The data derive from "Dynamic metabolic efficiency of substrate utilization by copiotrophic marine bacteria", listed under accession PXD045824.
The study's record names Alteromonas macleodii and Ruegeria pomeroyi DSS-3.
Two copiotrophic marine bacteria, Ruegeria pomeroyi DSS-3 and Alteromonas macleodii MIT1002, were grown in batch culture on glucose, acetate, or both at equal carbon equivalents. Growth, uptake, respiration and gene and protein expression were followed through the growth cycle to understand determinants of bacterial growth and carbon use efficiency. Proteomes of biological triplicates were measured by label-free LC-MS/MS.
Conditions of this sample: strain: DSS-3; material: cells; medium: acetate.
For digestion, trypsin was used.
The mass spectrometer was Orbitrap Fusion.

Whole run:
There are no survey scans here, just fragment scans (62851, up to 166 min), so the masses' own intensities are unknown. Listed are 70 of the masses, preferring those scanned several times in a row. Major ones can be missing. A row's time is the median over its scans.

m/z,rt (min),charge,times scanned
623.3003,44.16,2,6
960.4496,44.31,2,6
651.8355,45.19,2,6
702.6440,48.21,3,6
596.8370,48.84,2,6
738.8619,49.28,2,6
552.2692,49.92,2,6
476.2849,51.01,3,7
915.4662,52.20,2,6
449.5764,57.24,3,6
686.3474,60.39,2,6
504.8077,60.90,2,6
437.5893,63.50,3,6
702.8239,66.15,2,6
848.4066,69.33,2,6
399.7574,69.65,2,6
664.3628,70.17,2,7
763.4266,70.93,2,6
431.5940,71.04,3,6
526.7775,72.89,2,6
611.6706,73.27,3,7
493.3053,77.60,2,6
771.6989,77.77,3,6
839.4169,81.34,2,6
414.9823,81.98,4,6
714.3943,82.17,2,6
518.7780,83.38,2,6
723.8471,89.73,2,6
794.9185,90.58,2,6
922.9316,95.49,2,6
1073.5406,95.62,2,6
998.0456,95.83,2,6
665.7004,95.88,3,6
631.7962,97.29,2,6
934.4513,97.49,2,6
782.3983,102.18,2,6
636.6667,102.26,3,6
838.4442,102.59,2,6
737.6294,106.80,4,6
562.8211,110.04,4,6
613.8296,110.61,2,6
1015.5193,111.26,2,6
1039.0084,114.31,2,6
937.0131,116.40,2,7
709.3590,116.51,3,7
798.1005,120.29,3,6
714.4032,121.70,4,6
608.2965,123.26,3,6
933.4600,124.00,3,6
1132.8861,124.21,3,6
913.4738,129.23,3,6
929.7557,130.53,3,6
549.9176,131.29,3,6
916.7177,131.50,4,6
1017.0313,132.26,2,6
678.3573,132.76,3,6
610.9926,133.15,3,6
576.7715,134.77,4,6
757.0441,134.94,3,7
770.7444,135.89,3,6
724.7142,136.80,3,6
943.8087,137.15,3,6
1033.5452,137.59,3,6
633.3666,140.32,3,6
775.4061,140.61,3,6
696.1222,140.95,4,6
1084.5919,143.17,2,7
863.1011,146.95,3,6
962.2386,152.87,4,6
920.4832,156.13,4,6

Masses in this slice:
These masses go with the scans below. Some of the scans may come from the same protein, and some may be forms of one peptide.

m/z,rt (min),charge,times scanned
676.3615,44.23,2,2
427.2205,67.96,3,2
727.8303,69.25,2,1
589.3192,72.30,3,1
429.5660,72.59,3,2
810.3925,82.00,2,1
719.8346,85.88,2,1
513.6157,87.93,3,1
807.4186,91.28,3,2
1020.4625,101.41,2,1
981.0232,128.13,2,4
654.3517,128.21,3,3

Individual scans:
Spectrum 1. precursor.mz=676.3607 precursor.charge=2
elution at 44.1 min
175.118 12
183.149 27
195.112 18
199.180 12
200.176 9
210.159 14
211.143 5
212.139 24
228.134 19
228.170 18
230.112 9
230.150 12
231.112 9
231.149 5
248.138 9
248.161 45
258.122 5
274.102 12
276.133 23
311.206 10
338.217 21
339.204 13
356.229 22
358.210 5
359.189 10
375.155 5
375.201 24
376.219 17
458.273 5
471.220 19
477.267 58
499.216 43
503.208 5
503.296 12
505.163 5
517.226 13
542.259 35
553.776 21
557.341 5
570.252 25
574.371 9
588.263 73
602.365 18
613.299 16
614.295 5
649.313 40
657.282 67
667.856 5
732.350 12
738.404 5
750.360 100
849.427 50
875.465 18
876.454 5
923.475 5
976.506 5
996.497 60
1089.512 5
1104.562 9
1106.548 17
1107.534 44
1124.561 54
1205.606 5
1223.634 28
Peak assignments:
248.161	y2 +TK
376.219	y3 +Q
477.267	y4 +T
649.313	y6 +GD
750.360	y7 +T
849.427	y8 +V
996.497	y9 +F
1124.561	y10 +Q
1223.634	y11 +V
228.170	b2 +KV
356.229	b3 +Q
503.296	b4 +F
602.365	b5 +V
875.465	b8 +TGD
976.506	b9 +T
1104.562	b10 +Q
1205.606	b11 +T
230.150	y2-H2O
358.210	y3-H2O
359.189	y3-NH3
732.350	y7-H2O
1106.548	y10-H2O
1107.534	y10-NH3
553.776	y10-H2O^2+
210.159	b2-H2O
211.143	b2-NH3
338.217	b3-H2O
339.204	b3-NH3
200.176	a2
574.371	a5
667.856	parent-NH3^2+
228.134	internal VQ
230.112	internal TQ
248.138	internal QF-CO
274.102	internal TGD
276.133	internal QF
375.201	internal VQF
Proposed sequence: KVQFVTGDTQTK - very strong
Protein: Branched-chain amino acid ABC transporter, periplasmic substrate-binding protein (SPO1021, Q5LUN2)

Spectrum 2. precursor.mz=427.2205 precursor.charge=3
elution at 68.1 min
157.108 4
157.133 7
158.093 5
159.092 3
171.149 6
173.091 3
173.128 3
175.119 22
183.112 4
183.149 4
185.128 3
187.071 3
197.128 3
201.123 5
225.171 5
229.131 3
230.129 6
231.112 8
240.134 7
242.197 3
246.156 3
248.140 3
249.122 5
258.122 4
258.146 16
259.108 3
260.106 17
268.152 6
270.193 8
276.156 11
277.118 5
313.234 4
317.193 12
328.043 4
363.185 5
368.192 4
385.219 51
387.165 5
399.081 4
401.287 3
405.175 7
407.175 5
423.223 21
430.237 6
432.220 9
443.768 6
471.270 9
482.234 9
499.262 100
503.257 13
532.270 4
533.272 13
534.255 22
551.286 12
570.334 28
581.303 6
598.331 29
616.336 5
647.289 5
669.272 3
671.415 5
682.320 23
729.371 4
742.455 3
Peak assignments:
276.156	y2 +EK
423.223	y3 +F
551.286	y4 +Q
682.320	y5 +M
270.193	b2 +RI
385.219	b3 +D
499.262	b4 +N
598.331	b5 +V
729.371	b6 +M
258.146	y2-H2O
533.272	y4-H2O
534.255	y4-NH3
368.192	b3-NH3
482.234	b4-NH3
581.303	b5-NH3
242.197	a2
471.270	a4
570.334	a5
249.122	internal FE-CO
259.108	internal FE-H2O
260.106	internal MQ
277.118	internal FE
387.165	internal QFE-H2O
405.175	internal QFE
407.175	internal MQF
Proposed sequence: RIDNVMQFEK - very strong
Protein: COQ9 C-terminal domain-containing protein (SPO0230, Q5LX28)

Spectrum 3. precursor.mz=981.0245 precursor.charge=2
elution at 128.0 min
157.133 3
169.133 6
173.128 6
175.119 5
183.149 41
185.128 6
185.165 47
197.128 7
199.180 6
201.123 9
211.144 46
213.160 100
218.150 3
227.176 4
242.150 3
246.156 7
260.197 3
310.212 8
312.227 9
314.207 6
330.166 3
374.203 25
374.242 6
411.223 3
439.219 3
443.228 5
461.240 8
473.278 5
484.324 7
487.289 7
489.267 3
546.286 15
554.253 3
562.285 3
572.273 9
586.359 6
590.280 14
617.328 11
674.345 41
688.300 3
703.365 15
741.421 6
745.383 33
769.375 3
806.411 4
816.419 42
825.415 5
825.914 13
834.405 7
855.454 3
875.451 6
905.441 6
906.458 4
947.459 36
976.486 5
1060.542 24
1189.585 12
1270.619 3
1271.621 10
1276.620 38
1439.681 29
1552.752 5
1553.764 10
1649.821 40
Peak assignments:
260.197	y2 +IK
374.242	y3 +N
489.267	y4 +D
546.286	y5 +G
617.328	y6 +A
674.345	y7 +G
745.383	y8 +A
816.419	y9 +A
947.459	y10 +M
1060.542	y11 +L
1189.585	y12 +E
1276.620	y13 +S
1439.681	y14 +Y
1552.752	y15 +L
1649.821	y16 +P
825.415	y16^2+
213.160	b2 +IV
312.227	b3 +V
185.165	a2
169.133	internal VP-CO
183.149	internal PL-CO
197.128	internal VP
211.144	internal PL
310.212	internal VPL
330.166	internal SEL
461.240	internal PLYS
473.278	internal VPLY
590.280	internal PLYSE
703.365	internal PLYSEL
Proposed sequence: IVVPLYSELMAAGAGDNIK - very strong
Protein: Branched-chain amino acid ABC transporter, periplasmic substrate-binding protein (SPO1021, Q5LUN2)

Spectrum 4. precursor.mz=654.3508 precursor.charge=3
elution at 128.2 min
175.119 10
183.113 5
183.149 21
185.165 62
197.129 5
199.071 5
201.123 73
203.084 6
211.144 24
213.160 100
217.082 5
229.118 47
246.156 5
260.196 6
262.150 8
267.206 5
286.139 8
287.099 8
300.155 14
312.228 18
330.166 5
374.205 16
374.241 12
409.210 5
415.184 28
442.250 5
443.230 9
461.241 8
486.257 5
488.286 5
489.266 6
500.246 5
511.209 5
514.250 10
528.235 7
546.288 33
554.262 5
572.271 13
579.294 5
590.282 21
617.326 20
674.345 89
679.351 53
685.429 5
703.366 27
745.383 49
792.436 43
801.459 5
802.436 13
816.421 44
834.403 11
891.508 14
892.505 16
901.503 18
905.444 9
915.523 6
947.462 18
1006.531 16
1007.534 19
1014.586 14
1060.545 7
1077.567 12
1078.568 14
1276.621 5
Same neutral mass as scan 3, at another charge and at about the same time. Recurring here: scan 3's y5, y6, y7, y8, y9, y10, y11 and y13.
Peak assignments:
260.196	y2 +IK
374.241	y3 +N
489.266	y4 +D
546.288	y5 +G
617.326	y6 +A
674.345	y7 +G
745.383	y8 +A
816.421	y9 +A
947.462	y10 +M
1060.545	y11 +L
1276.621	y13 +SE
213.160	b2 +IV
312.228	b3 +V
685.429	b6 +PLY
901.503	b8 +SE
1014.586	b9 +L
185.165	a2
183.149	internal PL-CO
197.129	internal VP
199.071	internal SE-H2O
203.084	internal MA
211.144	internal PL
217.082	internal SE
287.099	internal GDN
330.166	internal SEL
374.205	internal PLY
461.241	internal PLYS
590.282	internal PLYSE
703.366	internal PLYSEL
Proposed sequence: IVVPLYSELMAAGAGDNIK - very strong
Protein: Branched-chain amino acid ABC transporter, periplasmic substrate-binding protein (SPO1021, Q5LUN2)

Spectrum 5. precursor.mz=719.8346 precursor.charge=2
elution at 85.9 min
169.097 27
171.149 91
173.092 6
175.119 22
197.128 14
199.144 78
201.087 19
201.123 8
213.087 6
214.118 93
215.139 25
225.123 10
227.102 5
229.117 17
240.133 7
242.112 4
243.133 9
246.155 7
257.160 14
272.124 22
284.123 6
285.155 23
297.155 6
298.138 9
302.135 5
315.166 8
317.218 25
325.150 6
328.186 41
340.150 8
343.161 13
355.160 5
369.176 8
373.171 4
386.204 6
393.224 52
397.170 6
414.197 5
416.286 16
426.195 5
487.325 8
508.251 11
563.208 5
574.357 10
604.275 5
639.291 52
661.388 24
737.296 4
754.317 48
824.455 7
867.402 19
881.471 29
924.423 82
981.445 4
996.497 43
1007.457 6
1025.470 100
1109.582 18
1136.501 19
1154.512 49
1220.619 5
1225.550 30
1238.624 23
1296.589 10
Peak assignments:
175.119	y1 +R
246.155	y2 +A
393.224	y3 +F
508.251	y4 +D
639.291	y5 +M
754.317	y6 +D
867.402	y7 +L
924.423	y8 +G
1025.470	y9 +T
1154.512	y10 +E
1225.550	y11 +A
1296.589	y12 +A
214.118	b3 +AAA
285.155	b4 +A
414.197	b5 +E
737.296	y6-NH3
1007.457	y9-H2O
1136.501	y10-H2O
604.275	y11-H2O^2+
257.160	a4
386.204	a5
173.092	internal AE-CO
201.087	internal AE
201.123	internal LD-CO
229.117	internal LD
272.124	internal AAE
284.123	internal AET-H2O
302.135	internal AET
343.161	internal AAAE
373.171	internal AAET
Proposed sequence: AAAAETGLDMDFAR - very strong
Protein: COQ9 C-terminal domain-containing protein (SPO0230, Q5LX28)

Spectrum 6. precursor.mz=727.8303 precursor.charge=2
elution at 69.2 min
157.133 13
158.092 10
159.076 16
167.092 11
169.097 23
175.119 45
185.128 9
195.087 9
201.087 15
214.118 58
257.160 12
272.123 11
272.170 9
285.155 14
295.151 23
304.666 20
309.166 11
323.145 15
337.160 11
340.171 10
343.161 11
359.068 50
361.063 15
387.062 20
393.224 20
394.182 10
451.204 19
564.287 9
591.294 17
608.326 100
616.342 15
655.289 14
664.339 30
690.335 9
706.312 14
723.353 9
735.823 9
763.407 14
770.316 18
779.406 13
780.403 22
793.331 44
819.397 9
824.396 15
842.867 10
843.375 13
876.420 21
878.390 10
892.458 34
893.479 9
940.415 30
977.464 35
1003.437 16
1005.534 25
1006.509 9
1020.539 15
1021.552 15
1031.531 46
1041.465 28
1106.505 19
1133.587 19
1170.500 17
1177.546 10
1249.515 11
Compared with scan 5, this peptide measures about 15.99 Da heavier. The peaks in common include scan 5's b3, b4, y1 and y3. Moved by the same mass: that scan's y5 to 655.289, y6 to 770.316, y8 to 940.415, y9 to 1041.465, y10 to 1170.500.
Peak assignments:
175.119	y1 +R
393.224	y3 +FA
655.289	y5 +M[Oxidation]D
770.316	y6 +D
940.415	y8 +GL
1041.465	y9 +T
1170.500	y10 +E
214.118	b3 +AAA
285.155	b4 +A
158.092	y1-NH3
706.312	y6-CH4SO
819.397	y7-CH4SO
876.420	y8-CH4SO
977.464	y9-CH4SO
1106.505	y10-CH4SO
1177.546	y11-CH4SO
257.160	a4
272.123	internal AAE
343.161	internal AAAE
Proposed sequence: AAAAETGLDM[Oxidation]DFAR - very strong
Protein: COQ9 C-terminal domain-containing protein (SPO0230, Q5LX28)
Another precursor seems to contribute: AGGHQIEVPFTSGR/2 at m/z 728.37, with b4 323.145, b5 451.204, b6 564.287, y6 664.339, y7 763.407, y9 1005.534, y10 1133.587

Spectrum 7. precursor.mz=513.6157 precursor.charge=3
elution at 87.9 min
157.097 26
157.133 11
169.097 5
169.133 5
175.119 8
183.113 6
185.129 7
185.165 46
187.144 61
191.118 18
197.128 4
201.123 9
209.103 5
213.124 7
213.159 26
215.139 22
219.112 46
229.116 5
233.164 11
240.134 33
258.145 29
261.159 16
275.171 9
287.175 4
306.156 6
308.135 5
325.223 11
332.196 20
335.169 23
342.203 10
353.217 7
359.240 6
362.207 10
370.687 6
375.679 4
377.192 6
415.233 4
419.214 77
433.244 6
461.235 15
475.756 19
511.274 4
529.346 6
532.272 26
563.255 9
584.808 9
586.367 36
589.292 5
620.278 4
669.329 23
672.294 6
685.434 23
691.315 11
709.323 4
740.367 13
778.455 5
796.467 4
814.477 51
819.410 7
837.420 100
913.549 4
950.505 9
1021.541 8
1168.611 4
Peak assignments:
275.171	y3 +GAK
461.235	y5 +GE
532.272	y6 +A
669.329	y7 +H
335.169	y7^2+
740.367	y8 +A
370.687	y8^2+
837.420	y9 +P
419.214	y9^2+
950.505	y10 +L
475.756	y10^2+
1021.541	y11 +A
511.274	y11^2+
1168.611	y12 +F
584.808	y12^2+
157.097	b2 +GV
258.145	b3 +T
201.123	y2-NH3
819.410	y9-H2O
240.134	b3-H2O
353.217	b4-H2O
157.133	internal AL-CO
169.097	internal PA
185.129	internal AL
187.144	internal TL-CO
191.118	internal FA-CO
197.128	internal TL-H2O
209.103	internal AH
215.139	internal TL
219.112	internal FA
233.164	internal LF-CO
261.159	internal LF
306.156	internal PAH
332.196	internal LFA
362.207	internal TLF
377.192	internal PAHA
433.244	internal TLFA
563.255	internal PAHAGE
Proposed sequence: GVTLFALPAHAGEGAK - very strong
Protein: COQ9 C-terminal domain-containing protein (SPO0230, Q5LX28)

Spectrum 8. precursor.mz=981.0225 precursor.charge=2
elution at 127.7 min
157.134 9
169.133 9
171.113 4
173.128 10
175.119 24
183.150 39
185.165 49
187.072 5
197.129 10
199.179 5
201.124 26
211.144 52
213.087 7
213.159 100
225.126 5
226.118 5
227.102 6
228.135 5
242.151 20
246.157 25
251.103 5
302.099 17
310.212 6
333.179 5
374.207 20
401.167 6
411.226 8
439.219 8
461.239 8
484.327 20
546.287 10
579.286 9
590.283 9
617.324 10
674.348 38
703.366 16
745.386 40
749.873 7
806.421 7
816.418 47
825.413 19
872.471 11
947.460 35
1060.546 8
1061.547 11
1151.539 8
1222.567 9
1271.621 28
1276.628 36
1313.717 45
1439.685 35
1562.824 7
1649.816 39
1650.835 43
The same neutral mass as scan 4, in a different charge state and at about the same time. Recurring here: scan 4's y5, y6, y7, y8, y9, y10, y11 and y13.
Peak assignments:
546.287	y5
617.324	y6 +A
674.348	y7 +G
745.386	y8 +A
816.418	y9 +A
947.460	y10 +M
1060.546	y11 +L
1276.628	y13 +SE
1439.685	y14 +Y
1649.816	y16 +PL
825.413	y16^2+
213.159	b2 +IV
185.165	a2
169.133	internal VP-CO
183.150	internal PL-CO
197.129	internal VP
211.144	internal PL
228.135	internal NI
251.103	internal YS
310.212	internal VPL
374.207	internal PLY
461.239	internal PLYS
590.283	internal PLYSE
703.366	internal PLYSEL
1061.547	y11 M+1
Proposed sequence: IVVPLYSELMAAGAGDNIK - very strong
Protein: Branched-chain amino acid ABC transporter, periplasmic substrate-binding protein (SPO1021, Q5LUN2)

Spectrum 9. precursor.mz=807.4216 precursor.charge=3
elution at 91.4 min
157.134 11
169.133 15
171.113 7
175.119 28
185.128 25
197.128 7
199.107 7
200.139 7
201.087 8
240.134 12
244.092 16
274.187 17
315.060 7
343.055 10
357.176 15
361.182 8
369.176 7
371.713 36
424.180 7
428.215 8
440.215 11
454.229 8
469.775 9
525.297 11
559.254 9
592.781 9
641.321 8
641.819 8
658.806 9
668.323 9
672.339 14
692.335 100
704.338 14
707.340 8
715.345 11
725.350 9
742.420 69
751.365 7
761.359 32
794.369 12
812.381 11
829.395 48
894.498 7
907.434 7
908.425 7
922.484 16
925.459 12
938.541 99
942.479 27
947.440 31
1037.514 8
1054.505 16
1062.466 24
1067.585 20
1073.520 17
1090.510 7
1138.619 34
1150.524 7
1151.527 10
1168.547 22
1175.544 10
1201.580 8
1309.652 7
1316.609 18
Peak assignments: none
Proposed sequence: no reliable match

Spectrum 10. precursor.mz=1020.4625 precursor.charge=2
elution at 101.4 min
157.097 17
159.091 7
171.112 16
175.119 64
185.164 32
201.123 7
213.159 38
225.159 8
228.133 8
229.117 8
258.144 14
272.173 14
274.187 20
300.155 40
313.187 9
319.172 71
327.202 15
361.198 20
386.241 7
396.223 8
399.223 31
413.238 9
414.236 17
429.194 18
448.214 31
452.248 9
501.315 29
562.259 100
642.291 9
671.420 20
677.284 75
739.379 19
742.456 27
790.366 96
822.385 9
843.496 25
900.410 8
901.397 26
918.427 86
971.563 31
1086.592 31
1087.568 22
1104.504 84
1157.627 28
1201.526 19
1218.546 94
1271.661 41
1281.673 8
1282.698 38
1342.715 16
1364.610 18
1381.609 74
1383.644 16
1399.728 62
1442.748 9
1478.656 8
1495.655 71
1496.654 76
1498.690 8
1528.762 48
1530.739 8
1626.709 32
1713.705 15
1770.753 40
Peak assignments:
175.119	y1 +R
319.172	y3 +GS
448.214	y4 +E
562.259	y5 +N
677.284	y6 +D
790.366	y7 +L
918.427	y8 +Q
1104.504	y9 +W
1218.546	y10 +N
1381.609	y11 +Y
1495.655	y12 +N
1626.709	y13 +M
1770.753	y15 +GS
157.097	b2 +GV
327.202	b4 +LG
414.236	b5 +S
822.385	b8 +MNY
900.410	y8-H2O
901.397	y8-NH3
1201.526	y10-NH3
396.223	b5-H2O
642.291	b7-NH3
386.241	a5
171.112	internal LG
185.164	internal VL-CO
201.123	internal LD-CO
213.159	internal VL
229.117	internal LD
258.144	internal LGS
159.091	immonium W
1496.654	y12 M+1
Proposed sequence: GVLGSMNYNWQLDNEGSR - very strong
Protein: Branched-chain amino acid ABC transporter, periplasmic substrate-binding protein (SPO1021, Q5LUN2)

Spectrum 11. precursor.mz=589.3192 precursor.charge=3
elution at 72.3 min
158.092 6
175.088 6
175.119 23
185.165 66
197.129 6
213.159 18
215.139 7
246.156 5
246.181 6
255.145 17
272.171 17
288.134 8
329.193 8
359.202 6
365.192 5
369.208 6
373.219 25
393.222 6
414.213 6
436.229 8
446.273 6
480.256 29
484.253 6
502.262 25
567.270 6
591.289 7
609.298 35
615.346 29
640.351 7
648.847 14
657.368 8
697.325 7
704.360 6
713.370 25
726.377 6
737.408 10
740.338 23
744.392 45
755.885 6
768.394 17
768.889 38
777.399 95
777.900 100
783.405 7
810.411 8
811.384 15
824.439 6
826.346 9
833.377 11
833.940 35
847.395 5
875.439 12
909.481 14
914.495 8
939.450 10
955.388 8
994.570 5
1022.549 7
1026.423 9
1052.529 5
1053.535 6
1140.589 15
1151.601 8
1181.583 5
Peak assignments:
175.119	y1 +R
272.171	y2 +P
373.219	y3 +T
502.262	y4 +E
615.346	y5 +I
744.392	y6 +E
914.495	y8 +GI
1140.589	y10 +PE
648.847	y11^2+ +R
713.370	y12^2+ +E
777.399	y13^2+ +Q
833.940	y14^2+ +L
213.159	b2 +VL
909.481	b8
1151.601	b10 +IE
158.092	y1-NH3
255.145	y2-NH3
484.253	y4-H2O
726.377	y6-H2O
704.360	y12-H2O^2+
768.394	y13-H2O^2+
768.889	y13-NH3^2+
185.165	a2
777.900	y13^2+ M+1
Proposed sequence: VLQERPEGIEIETPR - very strong
Protein: Uncharacterized protein (SPOA0095, Q5LLD3)
Another precursor seems to contribute: LGGHAMGSDEAMESFAR/3 at m/z 589.26, with y2 246.156, b4 365.192, y3 393.222, b5 436.229, y4 480.256, b6 567.270, y5 609.298, y6 740.338, b9 826.346, b10 955.388, b11 1026.423

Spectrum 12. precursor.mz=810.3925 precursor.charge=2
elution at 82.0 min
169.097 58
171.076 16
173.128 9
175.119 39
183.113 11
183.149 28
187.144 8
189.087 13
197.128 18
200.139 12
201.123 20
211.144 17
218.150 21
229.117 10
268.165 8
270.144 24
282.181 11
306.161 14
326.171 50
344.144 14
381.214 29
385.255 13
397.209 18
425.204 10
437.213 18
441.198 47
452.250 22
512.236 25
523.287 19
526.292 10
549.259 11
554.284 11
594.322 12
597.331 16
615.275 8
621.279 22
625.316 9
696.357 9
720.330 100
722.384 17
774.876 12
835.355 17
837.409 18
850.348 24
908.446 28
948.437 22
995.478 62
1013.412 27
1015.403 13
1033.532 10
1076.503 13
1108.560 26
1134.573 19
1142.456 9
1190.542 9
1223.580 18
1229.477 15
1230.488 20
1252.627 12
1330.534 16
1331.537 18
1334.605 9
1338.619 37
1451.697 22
Peak assignments:
218.150	y2 +AK
381.214	y3 +Y
452.250	y4 +A
523.287	y5 +A
594.322	y6 +A
722.384	y7 +Q
837.409	y8 +D
908.446	y9 +A
995.478	y10 +S
1108.560	y11 +L
1223.580	y12 +D
1338.619	y13 +D
1451.697	y14 +L
774.876	y15^2+ +P
169.097	b2 +AP
282.181	b3 +L
397.209	b4 +D
512.236	b5 +D
625.316	b6 +L
200.139	y2-H2O
201.123	y2-NH3
326.171	internal PLD
344.144	internal LDD
441.198	internal PLDD
554.284	internal PLDDL
Proposed sequence: APLDDLSADQAAAYAK - strong
Protein: Uncharacterized protein (SPOA0095, Q5LLD3)
Another precursor seems to contribute: LTAGSNGALDPADFDR/2 at m/z 810.38, with y1 175.119, y3 437.213, y6 720.330, y7 835.355, y8 948.437, y10 1076.503, y11 1190.542

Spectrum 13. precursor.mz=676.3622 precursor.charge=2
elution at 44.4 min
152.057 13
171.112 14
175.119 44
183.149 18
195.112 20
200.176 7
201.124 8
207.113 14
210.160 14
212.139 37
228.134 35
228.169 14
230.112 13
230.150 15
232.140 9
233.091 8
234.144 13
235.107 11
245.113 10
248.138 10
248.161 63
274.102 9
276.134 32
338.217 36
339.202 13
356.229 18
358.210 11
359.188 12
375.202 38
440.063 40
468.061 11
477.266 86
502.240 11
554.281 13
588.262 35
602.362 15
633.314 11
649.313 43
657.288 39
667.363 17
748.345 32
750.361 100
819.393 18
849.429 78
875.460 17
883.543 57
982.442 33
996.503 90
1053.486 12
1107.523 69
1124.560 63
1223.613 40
Same precursor as scan 1 and at about the same time. Recurring here: scan 1's y2, y4, y6, y7, y8, y9, y10 and y11.
Peak assignments:
248.161	y2 +TK
477.266	y4 +TQ
649.313	y6 +GD
750.361	y7 +T
849.429	y8 +V
996.503	y9 +F
1124.560	y10 +Q
1223.613	y11 +V
228.169	b2 +KV
356.229	b3 +Q
602.362	b5 +FV
875.460	b8 +TGD
230.150	y2-H2O
358.210	y3-H2O
359.188	y3-NH3
1107.523	y10-NH3
210.160	b2-H2O
338.217	b3-H2O
339.202	b3-NH3
200.176	a2
667.363	parent-H2O^2+
201.124	internal VT
228.134	internal VQ
230.112	internal TQ
248.138	internal QF-CO
274.102	internal TGD
276.134	internal QF
375.202	internal VQF
Proposed sequence: KVQFVTGDTQTK - very strong
Protein: Branched-chain amino acid ABC transporter, periplasmic substrate-binding protein (SPO1021, Q5LUN2)

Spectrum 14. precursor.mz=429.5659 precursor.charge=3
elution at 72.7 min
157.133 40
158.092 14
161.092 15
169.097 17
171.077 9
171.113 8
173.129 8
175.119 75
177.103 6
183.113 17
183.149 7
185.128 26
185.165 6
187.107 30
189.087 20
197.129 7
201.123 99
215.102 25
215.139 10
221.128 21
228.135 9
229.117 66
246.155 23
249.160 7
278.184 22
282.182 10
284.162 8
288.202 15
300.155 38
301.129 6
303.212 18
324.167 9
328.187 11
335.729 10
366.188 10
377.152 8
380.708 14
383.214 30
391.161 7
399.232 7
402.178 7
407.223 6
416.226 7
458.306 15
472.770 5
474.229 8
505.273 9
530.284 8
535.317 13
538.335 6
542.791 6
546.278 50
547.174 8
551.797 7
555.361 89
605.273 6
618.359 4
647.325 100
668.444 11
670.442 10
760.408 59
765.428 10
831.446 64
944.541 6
Peak assignments:
175.119	y1 +R
246.155	y2 +A
383.214	y3 +H
546.278	y4 +Y
647.325	y5 +T
324.167	y5^2+
760.408	y6 +L
380.708	y6^2+
831.446	y7 +A
416.226	y7^2+
944.541	y8 +L
472.770	y8^2+
530.284	y9^2+ +D
228.135	b3 +GAV
158.092	y1-NH3
366.188	y3-NH3
407.223	y7-H2O^2+
300.155	internal DLA
328.187	internal VDL
402.178	internal TYH
Proposed sequence: GAVDLALTYHAR - very strong
Protein: COQ9 C-terminal domain-containing protein (SPO0230, Q5LX28)

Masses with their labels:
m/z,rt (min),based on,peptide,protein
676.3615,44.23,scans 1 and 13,KVQFVTGDTQTK,"Branched-chain amino acid ABC transporter, periplasmic substrate-binding protein (Q5LUN2)"
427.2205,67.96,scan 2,RIDNVMQFEK,COQ9 C-terminal domain-containing protein (Q5LX28)
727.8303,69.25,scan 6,AAAAETGLDM[Oxidation]DFAR,COQ9 C-terminal domain-containing protein (Q5LX28)
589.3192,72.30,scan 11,VLQERPEGIEIETPR,Uncharacterized protein (Q5LLD3)
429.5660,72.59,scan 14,GAVDLALTYHAR,COQ9 C-terminal domain-containing protein (Q5LX28)
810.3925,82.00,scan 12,APLDDLSADQAAAYAK,Uncharacterized protein (Q5LLD3)
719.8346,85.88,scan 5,AAAAETGLDMDFAR,COQ9 C-terminal domain-containing protein (Q5LX28)
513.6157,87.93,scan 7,GVTLFALPAHAGEGAK,COQ9 C-terminal domain-containing protein (Q5LX28)
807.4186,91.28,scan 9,unknown,-
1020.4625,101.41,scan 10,GVLGSMNYNWQLDNEGSR,"Branched-chain amino acid ABC transporter, periplasmic substrate-binding protein (Q5LUN2)"
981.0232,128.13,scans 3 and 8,IVVPLYSELMAAGAGDNIK,"Branched-chain amino acid ABC transporter, periplasmic substrate-binding protein (Q5LUN2)"
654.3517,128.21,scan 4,IVVPLYSELMAAGAGDNIK,"Branched-chain amino acid ABC transporter, periplasmic substrate-binding protein (Q5LUN2)"

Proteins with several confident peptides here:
- Scans 1, 3, 4, 8, 10 and 13: 3 peptides of Branched-chain amino acid ABC transporter, periplasmic substrate-binding protein (SPO1021, Q5LUN2). These scans cover residues 101-112 and 291-327 of its 450 residues.
- Scans 2, 5, 6, 7 and 14: 4 peptides of COQ9 C-terminal domain-containing protein (SPO0230, Q5LX28). These scans cover residues 32-45, 51-62, 105-120 and 178-187 of its 226 residues.
- Scans 11 and 12: 2 peptides of Uncharacterized protein (SPOA0095, Q5LLD3). These scans cover residues 152-167 and 251-265 of its 349 residues.